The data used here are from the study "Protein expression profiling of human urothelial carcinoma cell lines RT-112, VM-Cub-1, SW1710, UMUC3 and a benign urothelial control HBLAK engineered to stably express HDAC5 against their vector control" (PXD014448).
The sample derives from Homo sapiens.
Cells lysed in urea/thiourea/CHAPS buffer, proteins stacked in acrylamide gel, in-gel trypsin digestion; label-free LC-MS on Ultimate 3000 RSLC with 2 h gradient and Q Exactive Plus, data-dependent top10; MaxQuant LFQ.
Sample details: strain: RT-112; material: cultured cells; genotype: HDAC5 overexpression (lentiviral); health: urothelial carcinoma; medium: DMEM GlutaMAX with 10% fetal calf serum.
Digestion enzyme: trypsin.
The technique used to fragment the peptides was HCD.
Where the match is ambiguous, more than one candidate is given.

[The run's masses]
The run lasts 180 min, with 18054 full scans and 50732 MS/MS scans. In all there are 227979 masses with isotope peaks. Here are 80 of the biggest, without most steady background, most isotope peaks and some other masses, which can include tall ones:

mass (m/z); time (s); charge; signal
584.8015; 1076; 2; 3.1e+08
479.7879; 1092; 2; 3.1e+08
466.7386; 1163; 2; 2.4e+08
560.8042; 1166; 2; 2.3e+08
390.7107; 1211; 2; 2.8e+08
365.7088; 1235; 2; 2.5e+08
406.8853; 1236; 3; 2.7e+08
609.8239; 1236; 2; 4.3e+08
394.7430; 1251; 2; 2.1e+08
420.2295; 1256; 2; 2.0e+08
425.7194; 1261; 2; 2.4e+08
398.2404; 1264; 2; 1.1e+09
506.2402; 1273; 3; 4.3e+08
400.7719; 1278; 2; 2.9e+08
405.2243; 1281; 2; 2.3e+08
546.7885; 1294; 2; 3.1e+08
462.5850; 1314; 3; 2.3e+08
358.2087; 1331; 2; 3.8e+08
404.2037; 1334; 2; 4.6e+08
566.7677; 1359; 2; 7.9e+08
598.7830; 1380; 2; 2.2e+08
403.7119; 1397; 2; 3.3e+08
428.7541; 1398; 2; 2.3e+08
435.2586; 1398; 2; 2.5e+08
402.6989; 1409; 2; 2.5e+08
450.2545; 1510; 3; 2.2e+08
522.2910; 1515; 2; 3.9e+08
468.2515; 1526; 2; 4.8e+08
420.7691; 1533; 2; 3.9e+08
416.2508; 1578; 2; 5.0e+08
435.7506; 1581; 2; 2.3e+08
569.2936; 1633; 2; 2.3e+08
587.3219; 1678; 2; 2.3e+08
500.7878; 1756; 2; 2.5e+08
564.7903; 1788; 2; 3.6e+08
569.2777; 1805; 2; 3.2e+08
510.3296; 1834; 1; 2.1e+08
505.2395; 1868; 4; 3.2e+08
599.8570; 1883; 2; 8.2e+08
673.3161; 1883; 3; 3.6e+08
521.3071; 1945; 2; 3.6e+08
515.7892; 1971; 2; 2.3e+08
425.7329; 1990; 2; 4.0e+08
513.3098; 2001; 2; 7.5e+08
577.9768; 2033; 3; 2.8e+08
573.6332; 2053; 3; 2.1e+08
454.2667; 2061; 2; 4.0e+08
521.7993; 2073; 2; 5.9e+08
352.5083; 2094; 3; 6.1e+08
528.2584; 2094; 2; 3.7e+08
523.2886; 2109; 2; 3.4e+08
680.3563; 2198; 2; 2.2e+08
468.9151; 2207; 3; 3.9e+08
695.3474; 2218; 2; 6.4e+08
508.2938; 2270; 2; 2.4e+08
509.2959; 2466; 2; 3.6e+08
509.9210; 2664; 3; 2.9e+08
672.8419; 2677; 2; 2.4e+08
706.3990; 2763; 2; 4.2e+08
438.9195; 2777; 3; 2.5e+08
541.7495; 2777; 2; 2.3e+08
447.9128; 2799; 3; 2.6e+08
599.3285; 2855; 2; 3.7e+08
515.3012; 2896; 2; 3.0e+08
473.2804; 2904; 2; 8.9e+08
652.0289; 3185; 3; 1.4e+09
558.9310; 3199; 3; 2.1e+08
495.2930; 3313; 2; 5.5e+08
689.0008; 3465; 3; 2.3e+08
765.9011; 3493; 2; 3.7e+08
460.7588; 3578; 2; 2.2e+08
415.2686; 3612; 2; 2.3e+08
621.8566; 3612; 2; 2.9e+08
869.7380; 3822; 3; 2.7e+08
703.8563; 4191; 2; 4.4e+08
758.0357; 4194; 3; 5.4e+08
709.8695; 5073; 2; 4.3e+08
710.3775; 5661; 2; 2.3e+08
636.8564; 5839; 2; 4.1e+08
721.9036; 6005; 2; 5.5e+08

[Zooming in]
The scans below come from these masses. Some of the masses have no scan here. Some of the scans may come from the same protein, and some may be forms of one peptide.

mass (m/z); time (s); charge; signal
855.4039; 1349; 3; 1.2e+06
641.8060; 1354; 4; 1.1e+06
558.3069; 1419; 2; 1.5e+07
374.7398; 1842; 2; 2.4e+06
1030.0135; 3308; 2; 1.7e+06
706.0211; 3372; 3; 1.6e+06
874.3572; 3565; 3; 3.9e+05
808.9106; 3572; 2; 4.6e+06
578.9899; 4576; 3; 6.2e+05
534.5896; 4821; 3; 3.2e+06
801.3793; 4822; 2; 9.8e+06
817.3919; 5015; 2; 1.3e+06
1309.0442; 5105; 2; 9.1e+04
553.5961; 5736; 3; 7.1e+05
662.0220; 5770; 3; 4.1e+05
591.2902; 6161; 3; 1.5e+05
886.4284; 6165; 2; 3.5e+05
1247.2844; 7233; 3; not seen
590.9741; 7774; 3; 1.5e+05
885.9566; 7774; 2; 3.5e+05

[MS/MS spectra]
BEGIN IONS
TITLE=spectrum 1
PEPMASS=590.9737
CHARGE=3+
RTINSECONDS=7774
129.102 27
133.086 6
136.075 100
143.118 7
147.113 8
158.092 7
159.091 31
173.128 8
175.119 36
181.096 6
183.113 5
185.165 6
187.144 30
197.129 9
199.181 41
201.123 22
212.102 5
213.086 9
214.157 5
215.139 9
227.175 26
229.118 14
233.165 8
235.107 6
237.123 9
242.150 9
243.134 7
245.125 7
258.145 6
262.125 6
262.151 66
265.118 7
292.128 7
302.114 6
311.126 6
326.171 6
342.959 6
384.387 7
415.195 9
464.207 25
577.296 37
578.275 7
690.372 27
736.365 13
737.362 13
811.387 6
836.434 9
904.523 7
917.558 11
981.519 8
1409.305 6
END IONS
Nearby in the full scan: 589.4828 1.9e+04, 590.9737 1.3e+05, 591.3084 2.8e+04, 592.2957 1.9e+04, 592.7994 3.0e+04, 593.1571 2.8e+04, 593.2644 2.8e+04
Match: LLWDYVYQLLSDSR
Conf.: almost certain
From: Transcription factor ETV6 (ETV6, P41212)
Identified fragments: {"175.119": "y1", "262.151": "y2", "464.207": "y4", "577.296": "y5", "690.372": "y6", "227.175": "b2", "158.092": "y1-NH3", "245.125": "y2-NH3", "199.181": "a2", "173.128": "int(LS-CO)", "183.113": "int(LS-H2O)", "201.123": "int(LS)", "214.157": "int(QL-CO)", "242.150": "int(QL)", "292.128": "int(YQ)", "302.114": "int(WD)", "415.195": "int(LWD)", "136.075": "Y immonium", "159.091": "W immonium"}

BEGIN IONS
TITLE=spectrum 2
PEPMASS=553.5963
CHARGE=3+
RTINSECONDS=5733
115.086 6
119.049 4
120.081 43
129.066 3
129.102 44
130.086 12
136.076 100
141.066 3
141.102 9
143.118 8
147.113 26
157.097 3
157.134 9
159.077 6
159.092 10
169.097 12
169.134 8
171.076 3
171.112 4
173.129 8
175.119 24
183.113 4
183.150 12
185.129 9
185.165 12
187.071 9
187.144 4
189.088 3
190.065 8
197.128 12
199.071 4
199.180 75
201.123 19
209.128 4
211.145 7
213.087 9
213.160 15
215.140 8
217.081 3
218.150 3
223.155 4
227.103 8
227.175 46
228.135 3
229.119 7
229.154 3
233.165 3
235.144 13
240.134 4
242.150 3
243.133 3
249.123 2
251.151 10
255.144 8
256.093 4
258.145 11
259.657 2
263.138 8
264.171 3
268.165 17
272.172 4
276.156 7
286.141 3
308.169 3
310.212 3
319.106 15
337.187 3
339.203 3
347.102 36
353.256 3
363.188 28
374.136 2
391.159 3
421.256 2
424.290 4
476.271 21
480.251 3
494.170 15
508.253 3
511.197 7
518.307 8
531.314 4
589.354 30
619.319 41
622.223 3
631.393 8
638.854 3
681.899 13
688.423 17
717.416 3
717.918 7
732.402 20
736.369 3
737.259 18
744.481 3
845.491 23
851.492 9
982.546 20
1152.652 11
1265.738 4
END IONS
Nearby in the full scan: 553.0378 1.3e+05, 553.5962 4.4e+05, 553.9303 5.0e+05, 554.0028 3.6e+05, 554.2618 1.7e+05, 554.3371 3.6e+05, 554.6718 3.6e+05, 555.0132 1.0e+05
Match: [+57.0215]-C[+57.0215]EFQDAYVLLSEK
Conf.: more likely than not
From: 60 kDa heat shock protein, mitochondrial (HSPD1, P10809), if the peptide is right
Identified fragments: {"147.113": "y1", "276.156": "y2", "363.188": "y3", "476.271": "y4", "589.354": "y5", "688.423": "y6", "851.492": "y7", "347.102": "b2", "494.170": "b3", "622.223": "b4", "737.259": "b5", "129.102": "y1-H2O", "130.086": "y1-NH3", "258.145": "y2-H2O", "190.065": "a1", "319.106": "a2", "391.159": "int(FQD)", "120.081": "F immonium", "136.076": "Y immonium"}

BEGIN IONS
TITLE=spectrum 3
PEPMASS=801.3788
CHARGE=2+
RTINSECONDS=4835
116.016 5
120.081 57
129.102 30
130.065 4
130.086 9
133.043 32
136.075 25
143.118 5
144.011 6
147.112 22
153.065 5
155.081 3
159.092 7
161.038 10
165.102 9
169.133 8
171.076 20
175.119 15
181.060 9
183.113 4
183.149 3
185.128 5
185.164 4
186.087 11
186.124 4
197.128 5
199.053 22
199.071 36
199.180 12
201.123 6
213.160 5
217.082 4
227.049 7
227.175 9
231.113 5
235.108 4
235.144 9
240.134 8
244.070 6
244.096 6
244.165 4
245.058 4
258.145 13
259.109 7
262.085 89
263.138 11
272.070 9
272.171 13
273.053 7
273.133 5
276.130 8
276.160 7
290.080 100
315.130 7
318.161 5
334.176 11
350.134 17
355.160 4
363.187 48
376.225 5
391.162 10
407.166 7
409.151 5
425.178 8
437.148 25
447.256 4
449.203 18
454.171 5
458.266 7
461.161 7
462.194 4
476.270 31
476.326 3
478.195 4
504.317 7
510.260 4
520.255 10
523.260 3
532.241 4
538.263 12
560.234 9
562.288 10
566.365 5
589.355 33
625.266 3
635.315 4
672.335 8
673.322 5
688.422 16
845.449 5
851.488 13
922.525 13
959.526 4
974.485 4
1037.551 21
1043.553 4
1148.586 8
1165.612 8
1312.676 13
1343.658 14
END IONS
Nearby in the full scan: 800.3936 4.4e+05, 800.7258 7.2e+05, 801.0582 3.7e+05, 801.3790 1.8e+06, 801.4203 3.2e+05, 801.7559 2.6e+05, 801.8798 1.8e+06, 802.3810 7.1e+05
Match: C[+57.0215]EFQDAYVLLSEK
Conf.: almost certain
From: 60 kDa heat shock protein, mitochondrial (HSPD1, P10809)
Identified fragments: {"147.112": "y1", "363.187": "y3", "476.270": "y4", "589.355": "y5", "688.422": "y6", "851.488": "y7", "922.525": "y8", "1037.551": "y9", "1165.612": "y10", "1312.676": "y11", "290.080": "b2", "437.148": "b3", "129.102": "y1-H2O", "130.086": "y1-NH3", "258.145": "y2-H2O", "1148.586": "y10-NH3", "272.070": "b2-H2O", "133.043": "a1", "262.085": "a2", "409.151": "a3", "183.113": "int(LS-H2O)", "185.164": "int(VL-CO)", "199.071": "int(SE-H2O)", "199.180": "int(LL-CO)", "201.123": "int(LS)", "213.160": "int(VL)", "217.082": "int(SE)", "227.175": "int(LL)", "235.108": "int(AY)", "235.144": "int(YV-CO)", "263.138": "int(YV)", "315.130": "int(QDA)", "334.176": "int(AYV)", "350.134": "int(DAY)", "376.225": "int(YVL)", "391.162": "int(FQD)", "447.256": "int(AYVL)", "449.203": "int(DAYV)", "478.195": "int(QDAY)", "120.081": "F immonium", "136.075": "Y immonium"}

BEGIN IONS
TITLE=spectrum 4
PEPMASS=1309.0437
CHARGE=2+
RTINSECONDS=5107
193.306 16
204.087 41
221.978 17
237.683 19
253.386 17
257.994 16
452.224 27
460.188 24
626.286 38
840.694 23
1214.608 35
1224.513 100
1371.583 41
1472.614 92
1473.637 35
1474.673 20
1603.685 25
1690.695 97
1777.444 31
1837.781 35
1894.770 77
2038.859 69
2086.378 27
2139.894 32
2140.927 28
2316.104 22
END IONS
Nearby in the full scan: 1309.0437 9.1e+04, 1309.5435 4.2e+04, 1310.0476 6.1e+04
Match: GSFDATGSGFSMTFSSSSYSSSGYGR
Conf.: highly likely
From: Plectin (PLEC, Q15149)
Identified fragments: {"452.224": "y4", "626.286": "y6", "1224.513": "y12", "1371.583": "y13", "1472.614": "y14", "1603.685": "y15", "1690.695": "y16", "1837.781": "y17", "1894.770": "y18", "2038.859": "y20", "2139.894": "y21", "460.188": "b5-H2O"}

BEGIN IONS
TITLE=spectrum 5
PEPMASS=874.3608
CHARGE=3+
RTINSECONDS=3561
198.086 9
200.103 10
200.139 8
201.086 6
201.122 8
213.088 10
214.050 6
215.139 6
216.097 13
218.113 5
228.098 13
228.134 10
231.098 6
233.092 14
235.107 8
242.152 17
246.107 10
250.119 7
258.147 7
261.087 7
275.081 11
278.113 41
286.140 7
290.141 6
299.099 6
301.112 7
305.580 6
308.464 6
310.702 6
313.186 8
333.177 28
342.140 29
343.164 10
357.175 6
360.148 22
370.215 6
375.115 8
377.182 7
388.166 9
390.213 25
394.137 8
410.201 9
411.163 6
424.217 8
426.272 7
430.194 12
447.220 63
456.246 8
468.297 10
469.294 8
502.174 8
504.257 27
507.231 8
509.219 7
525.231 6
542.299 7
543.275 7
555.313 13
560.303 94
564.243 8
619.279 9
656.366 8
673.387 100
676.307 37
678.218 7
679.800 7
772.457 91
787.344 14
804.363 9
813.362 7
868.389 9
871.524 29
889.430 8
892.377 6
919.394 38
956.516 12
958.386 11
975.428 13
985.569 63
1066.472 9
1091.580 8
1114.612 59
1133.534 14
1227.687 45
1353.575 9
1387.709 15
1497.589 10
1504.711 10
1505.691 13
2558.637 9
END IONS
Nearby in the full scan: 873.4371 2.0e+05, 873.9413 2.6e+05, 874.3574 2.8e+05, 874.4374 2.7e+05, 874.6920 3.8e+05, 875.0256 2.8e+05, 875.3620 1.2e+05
Match: YNLDEETTSAGSGDDFDQGDNGWK
Conf.: highly likely
From: Transmembrane 9 superfamily member 1 (TM9SF1, O15321)
Identified fragments: {"390.213": "y3", "504.257": "y4", "619.279": "y5", "676.307": "y6", "804.363": "y7", "919.394": "y8", "1066.472": "y9", "1497.589": "y14", "278.113": "b2", "787.344": "y7-NH3", "261.087": "b2-NH3", "250.119": "a2"}

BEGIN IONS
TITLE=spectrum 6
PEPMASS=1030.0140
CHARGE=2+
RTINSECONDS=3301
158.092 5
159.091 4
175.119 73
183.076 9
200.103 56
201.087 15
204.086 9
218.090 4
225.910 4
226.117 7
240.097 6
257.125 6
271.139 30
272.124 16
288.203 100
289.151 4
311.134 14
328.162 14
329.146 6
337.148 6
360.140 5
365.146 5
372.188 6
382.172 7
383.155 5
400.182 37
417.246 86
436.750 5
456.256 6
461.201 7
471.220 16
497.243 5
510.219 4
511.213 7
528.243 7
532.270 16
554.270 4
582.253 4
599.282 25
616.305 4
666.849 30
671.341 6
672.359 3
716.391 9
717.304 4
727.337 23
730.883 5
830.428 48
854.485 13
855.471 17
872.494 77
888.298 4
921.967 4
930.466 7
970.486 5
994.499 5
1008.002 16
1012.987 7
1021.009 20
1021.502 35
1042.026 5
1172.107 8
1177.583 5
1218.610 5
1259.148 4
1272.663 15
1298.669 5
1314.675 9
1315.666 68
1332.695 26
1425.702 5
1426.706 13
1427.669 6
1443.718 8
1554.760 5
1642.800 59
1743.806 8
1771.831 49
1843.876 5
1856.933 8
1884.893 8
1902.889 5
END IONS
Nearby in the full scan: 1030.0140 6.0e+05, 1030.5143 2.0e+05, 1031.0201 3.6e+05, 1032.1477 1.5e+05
Match: AQAEAQQPTFDALRDELR
Conf.: almost certain
From: Plectin (PLEC, Q15149)
Identified fragments: {"175.119": "y1", "288.203": "y2", "417.246": "y3", "532.270": "y4", "872.494": "y7", "1332.695": "y11", "666.849": "y11++", "730.883": "y12++", "830.428": "y14++", "930.466": "y16++", "994.499": "y17++", "200.103": "b2", "271.139": "b3", "400.182": "b4", "471.220": "b5", "599.282": "b6", "727.337": "b7", "1642.800": "b15", "1771.831": "b16", "1884.893": "b17", "158.092": "y1-NH3", "671.341": "y5-NH3", "854.485": "y7-H2O", "855.471": "y7-NH3", "970.486": "y8-NH3", "1218.610": "y10-NH3", "1314.675": "y11-H2O", "1315.666": "y11-NH3", "1443.718": "y12-NH3", "183.076": "b2-NH3", "382.172": "b4-H2O", "383.155": "b4-NH3", "582.253": "b6-NH3", "372.188": "a4", "1021.009": "prec-H2O++", "1021.502": "prec-NH3++", "201.087": "int(AE)", "226.117": "int(QP)", "257.125": "int(QQ)", "272.124": "int(AEA)", "311.134": "int(QAE-H2O)", "328.162": "int(AQQ)", "329.146": "int(QAE)", "456.256": "int(DALR)", "461.201": "int(PTFD)"}

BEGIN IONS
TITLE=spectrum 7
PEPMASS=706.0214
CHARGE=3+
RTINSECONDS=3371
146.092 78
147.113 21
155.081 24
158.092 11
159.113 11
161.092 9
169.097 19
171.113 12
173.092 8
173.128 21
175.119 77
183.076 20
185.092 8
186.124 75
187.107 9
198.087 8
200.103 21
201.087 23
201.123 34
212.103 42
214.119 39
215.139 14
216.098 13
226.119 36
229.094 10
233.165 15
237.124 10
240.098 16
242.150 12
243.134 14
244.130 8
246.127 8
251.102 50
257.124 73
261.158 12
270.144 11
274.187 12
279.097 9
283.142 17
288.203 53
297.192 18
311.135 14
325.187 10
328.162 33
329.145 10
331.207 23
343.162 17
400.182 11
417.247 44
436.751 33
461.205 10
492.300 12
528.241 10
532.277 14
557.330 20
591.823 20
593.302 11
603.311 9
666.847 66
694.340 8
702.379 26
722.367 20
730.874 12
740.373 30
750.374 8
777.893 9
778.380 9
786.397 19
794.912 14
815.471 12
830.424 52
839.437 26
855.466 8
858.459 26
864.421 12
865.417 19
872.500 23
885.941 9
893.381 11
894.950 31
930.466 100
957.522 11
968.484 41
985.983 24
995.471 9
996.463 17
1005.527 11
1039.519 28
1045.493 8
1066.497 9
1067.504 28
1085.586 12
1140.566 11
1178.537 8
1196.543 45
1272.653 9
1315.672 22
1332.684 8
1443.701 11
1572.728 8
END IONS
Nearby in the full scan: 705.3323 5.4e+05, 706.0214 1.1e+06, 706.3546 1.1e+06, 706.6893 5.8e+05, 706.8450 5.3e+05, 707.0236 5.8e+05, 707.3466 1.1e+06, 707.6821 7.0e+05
Against scan 6, the neutral mass is about 57.03 Da heavier. The peaks in common include that scan's y3, y4, y7, y11, y11++, y12++, y14++ and y16++. Shifted by that mass: that scan's b2 to 257.124, b3 to 328.162, b5 to 528.241.
Match: [+57.0215]-AQAEAQQPTFDALRDELR
Conf.: more likely than not
From: Plectin (PLEC, Q15149), if the peptide is right
Identified fragments: {"175.119": "y1", "288.203": "y2", "417.247": "y3", "532.277": "y4", "872.500": "y7", "436.751": "y7++", "1332.684": "y11", "666.847": "y11++", "730.874": "y12++", "794.912": "y13++", "830.424": "y14++", "894.950": "y15++", "930.466": "y16++", "257.124": "b2", "328.162": "b3", "528.241": "b5", "158.092": "y1-NH3", "855.466": "y7-NH3", "1315.672": "y11-NH3", "1443.701": "y12-NH3", "722.367": "y12-NH3++", "786.397": "y13-NH3++", "885.941": "y15-H2O++", "985.983": "y17-NH3++", "240.098": "b2-NH3", "311.135": "b3-NH3", "329.145": "int(QAE)", "400.182": "int(QAEA)", "461.205": "int(PTFD)"}

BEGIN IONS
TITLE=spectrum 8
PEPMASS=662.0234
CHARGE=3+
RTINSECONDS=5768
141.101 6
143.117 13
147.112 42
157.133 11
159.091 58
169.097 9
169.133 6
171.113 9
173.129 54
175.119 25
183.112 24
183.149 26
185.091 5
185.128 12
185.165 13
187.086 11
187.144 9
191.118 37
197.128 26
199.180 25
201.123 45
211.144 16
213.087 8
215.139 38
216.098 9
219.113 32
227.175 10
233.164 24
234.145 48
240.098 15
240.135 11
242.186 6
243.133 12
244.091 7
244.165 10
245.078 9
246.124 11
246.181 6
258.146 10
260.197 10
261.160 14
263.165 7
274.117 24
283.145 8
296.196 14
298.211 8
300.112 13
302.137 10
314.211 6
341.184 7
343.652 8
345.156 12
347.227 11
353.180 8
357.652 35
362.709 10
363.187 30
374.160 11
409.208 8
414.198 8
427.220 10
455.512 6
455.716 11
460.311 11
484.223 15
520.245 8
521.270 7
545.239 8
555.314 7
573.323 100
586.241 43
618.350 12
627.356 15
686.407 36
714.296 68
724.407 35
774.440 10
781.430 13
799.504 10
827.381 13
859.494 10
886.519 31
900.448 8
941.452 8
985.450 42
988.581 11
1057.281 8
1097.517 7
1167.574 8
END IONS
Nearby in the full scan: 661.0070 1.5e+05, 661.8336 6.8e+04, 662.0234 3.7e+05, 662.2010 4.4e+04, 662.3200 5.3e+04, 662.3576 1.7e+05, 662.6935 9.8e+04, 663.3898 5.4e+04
Match: [+57.0215]-C[+57.0215]RPDQLTGLSLLPLSEK
Conf.: more likely than not
From: Plectin (PLEC, Q15149), if the peptide is right
Identified fragments: {"147.112": "y1", "363.187": "y3", "573.323": "y5", "686.407": "y6", "886.519": "y8", "374.160": "b2", "586.241": "b4", "714.296": "b5", "357.652": "b5++", "827.381": "b6", "414.198": "b6++", "985.450": "b8", "258.146": "y2-H2O", "555.314": "y5-H2O", "455.716": "b7-H2O++", "484.223": "b8-H2O++", "427.220": "int(PLSE)"}

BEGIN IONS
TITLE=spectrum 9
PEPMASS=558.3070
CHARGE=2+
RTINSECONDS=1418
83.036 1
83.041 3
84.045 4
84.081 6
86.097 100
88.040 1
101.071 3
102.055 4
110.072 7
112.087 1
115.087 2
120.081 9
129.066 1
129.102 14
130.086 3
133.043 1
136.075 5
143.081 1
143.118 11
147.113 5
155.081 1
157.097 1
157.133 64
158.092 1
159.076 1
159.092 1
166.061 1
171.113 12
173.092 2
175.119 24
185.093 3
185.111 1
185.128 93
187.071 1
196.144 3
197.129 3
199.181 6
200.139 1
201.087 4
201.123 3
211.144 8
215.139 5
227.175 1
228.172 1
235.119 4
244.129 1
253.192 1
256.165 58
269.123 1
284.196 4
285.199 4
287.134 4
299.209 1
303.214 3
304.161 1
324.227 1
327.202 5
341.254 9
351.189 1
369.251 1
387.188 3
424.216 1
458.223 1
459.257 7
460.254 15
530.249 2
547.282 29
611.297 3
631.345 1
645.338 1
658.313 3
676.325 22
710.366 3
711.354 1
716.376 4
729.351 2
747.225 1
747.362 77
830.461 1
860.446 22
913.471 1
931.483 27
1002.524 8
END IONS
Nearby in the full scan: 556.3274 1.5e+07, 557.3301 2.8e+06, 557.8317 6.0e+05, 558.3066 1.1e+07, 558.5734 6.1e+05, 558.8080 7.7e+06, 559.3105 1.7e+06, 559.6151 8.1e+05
Match: LAAIAESGVER
Conf.: almost certain
From: Proteasome subunit beta type-6 (PSMB6, P28072)
Identified fragments: {"175.119": "y1", "304.161": "y2", "460.254": "y4", "547.282": "y5", "676.325": "y6", "747.362": "y7", "860.446": "y8", "931.483": "y9", "1002.524": "y10", "185.128": "b2", "256.165": "b3", "369.251": "b4", "158.092": "y1-NH3", "287.134": "y2-NH3", "658.313": "y6-H2O", "729.351": "y7-H2O", "913.471": "y9-H2O", "157.133": "a2", "228.172": "a3", "341.254": "a4", "115.087": "int(AA-CO)", "129.102": "int(GV-CO)", "143.081": "int(AA)", "157.097": "int(GV)", "173.092": "int(AE-CO)", "201.087": "int(AE)", "244.129": "int(SGV)", "327.202": "int(AAIA)", "84.045": "E-H2O immonium", "86.097": "L/I immonium", "102.055": "E immonium", "112.087": "R-NH3 immonium"}

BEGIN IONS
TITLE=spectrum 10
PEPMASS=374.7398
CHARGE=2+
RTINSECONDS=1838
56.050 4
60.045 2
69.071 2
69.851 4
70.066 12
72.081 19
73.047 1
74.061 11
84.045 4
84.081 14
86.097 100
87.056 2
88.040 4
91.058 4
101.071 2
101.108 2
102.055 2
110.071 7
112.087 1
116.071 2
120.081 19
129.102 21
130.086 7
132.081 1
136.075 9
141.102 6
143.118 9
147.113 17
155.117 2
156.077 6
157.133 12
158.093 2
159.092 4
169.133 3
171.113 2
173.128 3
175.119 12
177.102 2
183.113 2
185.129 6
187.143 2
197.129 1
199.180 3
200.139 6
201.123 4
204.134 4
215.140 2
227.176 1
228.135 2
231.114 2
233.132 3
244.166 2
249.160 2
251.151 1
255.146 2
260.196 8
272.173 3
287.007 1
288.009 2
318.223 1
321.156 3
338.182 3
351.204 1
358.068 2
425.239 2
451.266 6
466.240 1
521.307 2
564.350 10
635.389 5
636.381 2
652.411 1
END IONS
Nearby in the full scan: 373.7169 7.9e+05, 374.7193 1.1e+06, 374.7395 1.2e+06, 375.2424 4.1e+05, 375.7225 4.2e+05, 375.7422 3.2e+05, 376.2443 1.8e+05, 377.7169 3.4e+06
Match: no reliable match

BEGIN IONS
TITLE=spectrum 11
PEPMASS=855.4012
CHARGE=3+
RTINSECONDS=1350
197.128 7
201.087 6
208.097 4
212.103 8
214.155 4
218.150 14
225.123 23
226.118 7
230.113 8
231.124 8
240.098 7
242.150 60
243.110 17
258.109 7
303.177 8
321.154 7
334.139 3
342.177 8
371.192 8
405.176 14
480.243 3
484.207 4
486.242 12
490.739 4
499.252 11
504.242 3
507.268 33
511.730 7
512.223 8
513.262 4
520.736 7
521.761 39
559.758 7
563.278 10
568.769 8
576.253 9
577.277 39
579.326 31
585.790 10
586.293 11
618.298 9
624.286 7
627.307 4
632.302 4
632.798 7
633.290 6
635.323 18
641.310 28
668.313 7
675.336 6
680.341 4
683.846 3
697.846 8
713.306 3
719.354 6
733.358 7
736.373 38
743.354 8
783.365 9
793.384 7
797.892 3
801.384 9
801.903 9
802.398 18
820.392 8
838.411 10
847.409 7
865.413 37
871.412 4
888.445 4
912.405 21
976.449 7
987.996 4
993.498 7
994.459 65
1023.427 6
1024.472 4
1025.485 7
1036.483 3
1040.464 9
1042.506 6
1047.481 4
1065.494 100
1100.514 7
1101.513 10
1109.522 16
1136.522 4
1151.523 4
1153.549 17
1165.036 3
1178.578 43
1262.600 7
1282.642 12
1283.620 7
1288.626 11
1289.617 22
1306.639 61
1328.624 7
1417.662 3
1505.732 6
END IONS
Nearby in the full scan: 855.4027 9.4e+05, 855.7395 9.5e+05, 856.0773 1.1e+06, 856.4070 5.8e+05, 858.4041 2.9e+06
Match: LQEDKEQM[+57.0215]AQQLAEETQGFQR
Conf.: highly likely
From: Plectin (PLEC, Q15149)
Identified fragments: {"303.177": "y2", "507.268": "y4", "635.323": "y5", "736.373": "y6", "865.413": "y7", "994.459": "y8", "1065.494": "y9", "1178.578": "y10", "1306.639": "y11", "1505.732": "y13", "847.409": "y14++", "242.150": "b2", "371.192": "b3", "743.354": "b6", "871.412": "b7", "618.298": "y5-NH3", "719.354": "y6-NH3", "976.449": "y8-H2O", "1047.481": "y9-H2O", "1288.626": "y11-H2O", "1289.617": "y11-NH3", "1417.662": "y12-NH3", "225.123": "b2-NH3", "214.155": "a2", "201.087": "int(AE)", "212.103": "int(TQ-H2O)", "230.113": "int(TQ)", "240.098": "int(QE-H2O)", "258.109": "int(QE)"}

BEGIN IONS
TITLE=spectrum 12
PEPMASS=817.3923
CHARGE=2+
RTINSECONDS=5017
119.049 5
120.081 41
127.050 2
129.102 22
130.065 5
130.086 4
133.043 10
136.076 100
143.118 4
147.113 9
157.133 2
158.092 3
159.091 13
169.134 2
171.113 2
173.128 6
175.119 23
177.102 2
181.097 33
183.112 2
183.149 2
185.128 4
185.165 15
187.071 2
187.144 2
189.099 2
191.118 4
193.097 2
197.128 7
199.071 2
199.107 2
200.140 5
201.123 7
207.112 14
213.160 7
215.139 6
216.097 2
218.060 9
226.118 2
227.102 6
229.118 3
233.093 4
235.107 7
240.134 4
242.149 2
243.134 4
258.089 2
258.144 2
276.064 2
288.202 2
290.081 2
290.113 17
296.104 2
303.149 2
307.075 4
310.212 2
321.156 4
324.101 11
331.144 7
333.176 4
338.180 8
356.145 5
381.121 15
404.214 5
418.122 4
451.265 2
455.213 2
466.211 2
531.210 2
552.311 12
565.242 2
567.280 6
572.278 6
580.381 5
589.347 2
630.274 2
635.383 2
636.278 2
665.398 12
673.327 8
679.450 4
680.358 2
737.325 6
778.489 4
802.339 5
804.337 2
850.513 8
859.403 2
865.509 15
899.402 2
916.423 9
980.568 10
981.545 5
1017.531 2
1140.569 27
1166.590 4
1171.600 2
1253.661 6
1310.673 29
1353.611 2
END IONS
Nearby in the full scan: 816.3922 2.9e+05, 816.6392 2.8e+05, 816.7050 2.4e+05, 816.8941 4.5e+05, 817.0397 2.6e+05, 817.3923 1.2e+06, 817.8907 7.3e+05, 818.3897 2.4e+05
Match: YC[+57.0215]GLC[+57.0215]DSIITIYR
Conf.: almost certain
From: Mitochondrial carrier homolog 2 (MTCH2, Q9Y6C9)
Identified fragments: {"175.119": "y1", "338.180": "y2", "451.265": "y3", "552.311": "y4", "665.398": "y5", "778.489": "y6", "865.509": "y7", "1140.569": "y9", "1253.661": "y10", "1310.673": "y11", "324.101": "b2", "381.121": "b3", "158.092": "y1-NH3", "321.156": "y2-NH3", "296.104": "a2", "331.144": "int(C[+57.0215]GL)", "133.043": "C(cam) immonium", "136.076": "Y immonium"}

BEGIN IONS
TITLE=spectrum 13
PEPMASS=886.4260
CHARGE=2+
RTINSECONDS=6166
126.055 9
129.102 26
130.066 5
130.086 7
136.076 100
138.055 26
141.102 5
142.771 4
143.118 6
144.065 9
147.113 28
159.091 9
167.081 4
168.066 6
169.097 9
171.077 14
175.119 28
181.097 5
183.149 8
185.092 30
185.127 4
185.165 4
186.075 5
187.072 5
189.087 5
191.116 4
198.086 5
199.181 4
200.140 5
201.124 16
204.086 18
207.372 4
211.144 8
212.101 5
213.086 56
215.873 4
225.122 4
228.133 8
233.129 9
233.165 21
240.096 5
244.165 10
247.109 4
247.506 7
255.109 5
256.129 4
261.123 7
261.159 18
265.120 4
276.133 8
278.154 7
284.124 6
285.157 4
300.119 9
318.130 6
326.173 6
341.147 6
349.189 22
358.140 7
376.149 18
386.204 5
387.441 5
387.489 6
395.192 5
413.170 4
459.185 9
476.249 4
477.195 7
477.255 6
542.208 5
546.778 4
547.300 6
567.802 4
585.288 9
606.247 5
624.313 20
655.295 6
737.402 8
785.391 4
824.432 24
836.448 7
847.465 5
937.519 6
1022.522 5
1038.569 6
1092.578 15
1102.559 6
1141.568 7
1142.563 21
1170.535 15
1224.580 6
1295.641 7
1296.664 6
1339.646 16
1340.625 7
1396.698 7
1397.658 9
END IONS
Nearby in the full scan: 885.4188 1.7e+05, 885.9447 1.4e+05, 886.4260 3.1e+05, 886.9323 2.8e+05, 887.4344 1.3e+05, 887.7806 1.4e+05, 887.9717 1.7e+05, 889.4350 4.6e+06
Match: DPYTEQTISLFQAMK
Conf.: highly likely
From: Plectin (PLEC, Q15149)
Identified fragments: {"147.113": "y1", "278.154": "y2", "349.189": "y3", "477.255": "y4", "624.313": "y5", "737.402": "y6", "824.432": "y7", "937.519": "y8", "1038.569": "y9", "1396.698": "y12", "213.086": "b2", "376.149": "b3", "477.195": "b4", "606.247": "b5", "129.102": "y1-H2O", "130.086": "y1-NH3", "261.123": "y2-NH3", "358.140": "b3-H2O", "459.185": "b4-H2O", "185.092": "a2", "476.249": "int(SLFQ)", "136.076": "Y immonium"}

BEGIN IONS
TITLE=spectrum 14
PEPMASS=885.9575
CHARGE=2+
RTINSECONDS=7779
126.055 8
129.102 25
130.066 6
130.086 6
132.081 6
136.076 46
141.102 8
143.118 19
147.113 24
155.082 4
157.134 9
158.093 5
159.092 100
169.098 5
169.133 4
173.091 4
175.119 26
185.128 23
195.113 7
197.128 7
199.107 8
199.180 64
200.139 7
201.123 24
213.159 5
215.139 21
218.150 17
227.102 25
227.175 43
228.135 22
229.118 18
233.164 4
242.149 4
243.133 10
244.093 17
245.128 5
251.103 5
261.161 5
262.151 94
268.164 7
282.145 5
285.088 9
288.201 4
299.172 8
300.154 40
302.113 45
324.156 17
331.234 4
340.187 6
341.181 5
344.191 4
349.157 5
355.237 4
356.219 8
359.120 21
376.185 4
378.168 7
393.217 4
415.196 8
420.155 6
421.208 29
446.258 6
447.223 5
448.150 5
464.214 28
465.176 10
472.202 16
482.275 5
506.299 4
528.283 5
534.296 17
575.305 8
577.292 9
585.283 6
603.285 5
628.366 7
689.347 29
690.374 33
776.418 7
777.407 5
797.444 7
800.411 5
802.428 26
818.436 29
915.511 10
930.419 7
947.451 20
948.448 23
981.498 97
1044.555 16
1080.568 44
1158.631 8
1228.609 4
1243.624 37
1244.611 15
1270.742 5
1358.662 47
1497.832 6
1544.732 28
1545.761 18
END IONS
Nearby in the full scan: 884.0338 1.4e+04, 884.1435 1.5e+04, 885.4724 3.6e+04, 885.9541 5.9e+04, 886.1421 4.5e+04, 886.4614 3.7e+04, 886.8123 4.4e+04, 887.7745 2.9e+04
The same neutral mass as scan 1, in a different charge state and at about the same time. Recurring here: that scan's b2, y1, y2, y4, y5 and y6.
Match: LLWDYVYQLLSDSR
Conf.: almost certain
From: Transcription factor ETV6 (ETV6, P41212)
Identified fragments: {"175.119": "y1", "262.151": "y2", "464.214": "y4", "577.292": "y5", "690.374": "y6", "818.436": "y7", "981.498": "y8", "1080.568": "y9", "1243.624": "y10", "1358.662": "y11", "1544.732": "y12", "227.175": "b2", "528.283": "b4", "158.093": "y1-NH3", "245.128": "y2-NH3", "199.180": "a2", "201.123": "int(LS)", "242.149": "int(QL)", "302.113": "int(WD)", "378.168": "int(DYV)", "415.196": "int(LWD)", "465.176": "int(WDY)", "136.076": "Y immonium", "159.092": "W immonium"}

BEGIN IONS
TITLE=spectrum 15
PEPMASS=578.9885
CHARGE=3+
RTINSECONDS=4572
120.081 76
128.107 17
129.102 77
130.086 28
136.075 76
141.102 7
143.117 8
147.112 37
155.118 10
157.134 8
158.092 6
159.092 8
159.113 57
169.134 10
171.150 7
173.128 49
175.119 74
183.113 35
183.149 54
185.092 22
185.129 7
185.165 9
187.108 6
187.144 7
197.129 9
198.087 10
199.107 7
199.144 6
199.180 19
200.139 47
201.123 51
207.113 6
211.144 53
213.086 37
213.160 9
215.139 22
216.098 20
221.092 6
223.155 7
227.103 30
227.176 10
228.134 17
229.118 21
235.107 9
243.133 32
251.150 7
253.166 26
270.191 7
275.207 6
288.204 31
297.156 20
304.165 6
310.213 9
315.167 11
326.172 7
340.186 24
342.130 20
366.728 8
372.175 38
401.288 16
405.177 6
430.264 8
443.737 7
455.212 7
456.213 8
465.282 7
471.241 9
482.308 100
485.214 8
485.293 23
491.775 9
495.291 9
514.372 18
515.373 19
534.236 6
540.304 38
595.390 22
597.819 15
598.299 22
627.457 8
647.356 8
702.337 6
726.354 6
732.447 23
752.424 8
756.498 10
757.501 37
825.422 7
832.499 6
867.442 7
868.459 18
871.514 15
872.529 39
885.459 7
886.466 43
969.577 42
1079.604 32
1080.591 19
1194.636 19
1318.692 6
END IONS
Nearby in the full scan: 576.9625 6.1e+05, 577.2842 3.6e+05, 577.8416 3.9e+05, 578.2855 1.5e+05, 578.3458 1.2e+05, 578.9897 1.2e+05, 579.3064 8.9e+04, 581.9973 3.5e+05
Match: VTNILDPSYHIPPLR
Conf.: almost certain
From: Transmembrane 7 superfamily member 3 (TM7SF3, Q9NS93)
Identified fragments: {"175.119": "y1", "288.204": "y2", "482.308": "y4", "595.390": "y5", "732.447": "y6", "366.728": "y6++", "491.775": "y8++", "1079.604": "y9", "540.304": "y9++", "1194.636": "y10", "597.819": "y10++", "201.123": "b2", "315.167": "b3", "158.092": "y1-NH3", "270.191": "y2-H2O", "465.282": "y4-NH3", "183.113": "b2-H2O", "297.156": "b3-H2O", "173.128": "a2", "326.172": "int(LDP)", "485.214": "int(PSYH)", "598.299": "int(PSYHI)", "136.075": "Y immonium"}

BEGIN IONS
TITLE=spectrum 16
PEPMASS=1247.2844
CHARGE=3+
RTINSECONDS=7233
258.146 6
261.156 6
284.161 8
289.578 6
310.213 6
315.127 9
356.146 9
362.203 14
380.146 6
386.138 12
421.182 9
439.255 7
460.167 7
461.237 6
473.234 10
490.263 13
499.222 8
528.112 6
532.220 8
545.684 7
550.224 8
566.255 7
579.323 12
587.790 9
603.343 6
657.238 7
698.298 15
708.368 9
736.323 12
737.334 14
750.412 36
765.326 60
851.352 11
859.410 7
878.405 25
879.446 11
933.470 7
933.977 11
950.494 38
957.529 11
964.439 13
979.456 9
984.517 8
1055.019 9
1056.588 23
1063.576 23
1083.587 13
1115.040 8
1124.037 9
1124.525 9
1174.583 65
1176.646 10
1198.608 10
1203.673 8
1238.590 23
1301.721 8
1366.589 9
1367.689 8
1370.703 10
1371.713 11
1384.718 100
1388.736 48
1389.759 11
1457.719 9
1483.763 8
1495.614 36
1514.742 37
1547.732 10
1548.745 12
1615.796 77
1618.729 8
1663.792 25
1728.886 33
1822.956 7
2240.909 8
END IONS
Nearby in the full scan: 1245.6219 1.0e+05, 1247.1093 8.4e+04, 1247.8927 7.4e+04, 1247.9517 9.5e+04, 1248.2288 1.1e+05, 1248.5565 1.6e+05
Match: ISPVIYHFVFTNESNETDYVPLPIIDSVEC[+57.0215]NK
Conf.: highly likely
From: Zinc finger TRAF-type-containing protein 1 (ZFTRAF1, P0DTL6)
Identified fragments: {"261.156": "y2", "421.182": "y3", "550.224": "y4", "736.323": "y6", "851.352": "y7", "964.439": "y8", "1174.583": "y10", "587.790": "y10++", "1384.718": "y12", "1483.763": "y13", "957.529": "b8", "1056.588": "b9", "1203.673": "b10", "532.220": "y4-H2O", "1367.689": "y12-NH3", "1663.792": "y28-NH3++", "284.161": "int(SPV)", "310.213": "int(PVI)", "380.146": "int(TDY)", "439.255": "int(PIID)", "460.167": "int(ESNE)"}

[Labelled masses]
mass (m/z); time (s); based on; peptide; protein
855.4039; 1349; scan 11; LQEDKEQM[+57.0215]AQQLAEETQGFQR; PLEC
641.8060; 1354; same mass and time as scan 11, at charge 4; LQEDKEQM[+57.0215]AQQLAEETQGFQR; PLEC
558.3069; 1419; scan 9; LAAIAESGVER; PSMB6
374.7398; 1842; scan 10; unlabelled; -
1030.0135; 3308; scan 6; AQAEAQQPTFDALRDELR; PLEC
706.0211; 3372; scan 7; [+57.0215]-AQAEAQQPTFDALRDELR (uncertain); PLEC, if the peptide is right
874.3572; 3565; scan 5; YNLDEETTSAGSGDDFDQGDNGWK; TM9SF1
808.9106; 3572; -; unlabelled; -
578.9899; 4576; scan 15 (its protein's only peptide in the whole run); VTNILDPSYHIPPLR; TM7SF3 (rests on one peptide)
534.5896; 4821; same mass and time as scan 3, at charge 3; C[+57.0215]EFQDAYVLLSEK; HSPD1
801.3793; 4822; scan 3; C[+57.0215]EFQDAYVLLSEK; HSPD1
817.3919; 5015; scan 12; YC[+57.0215]GLC[+57.0215]DSIITIYR; MTCH2
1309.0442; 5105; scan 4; GSFDATGSGFSMTFSSSSYSSSGYGR; PLEC
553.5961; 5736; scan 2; [+57.0215]-C[+57.0215]EFQDAYVLLSEK (uncertain); HSPD1, if the peptide is right
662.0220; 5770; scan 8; [+57.0215]-C[+57.0215]RPDQLTGLSLLPLSEK (uncertain); PLEC, if the peptide is right
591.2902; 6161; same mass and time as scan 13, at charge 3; DPYTEQTISLFQAMK; PLEC
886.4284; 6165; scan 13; DPYTEQTISLFQAMK; PLEC
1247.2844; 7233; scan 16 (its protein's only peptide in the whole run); ISPVIYHFVFTNESNETDYVPLPIIDSVEC[+57.0215]NK; ZFTRAF1 (rests on one peptide)
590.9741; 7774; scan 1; LLWDYVYQLLSDSR; ETV6
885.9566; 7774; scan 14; LLWDYVYQLLSDSR; ETV6

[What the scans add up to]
- Scans 4, 6, 11 and 13: 4 peptides of Plectin (PLEC, Q15149). These scans cover residues 1274-1291, 2483-2503, 3910-3924 and 4641-4666 of its 4684 residues. Scans 7 and 8 may belong here too.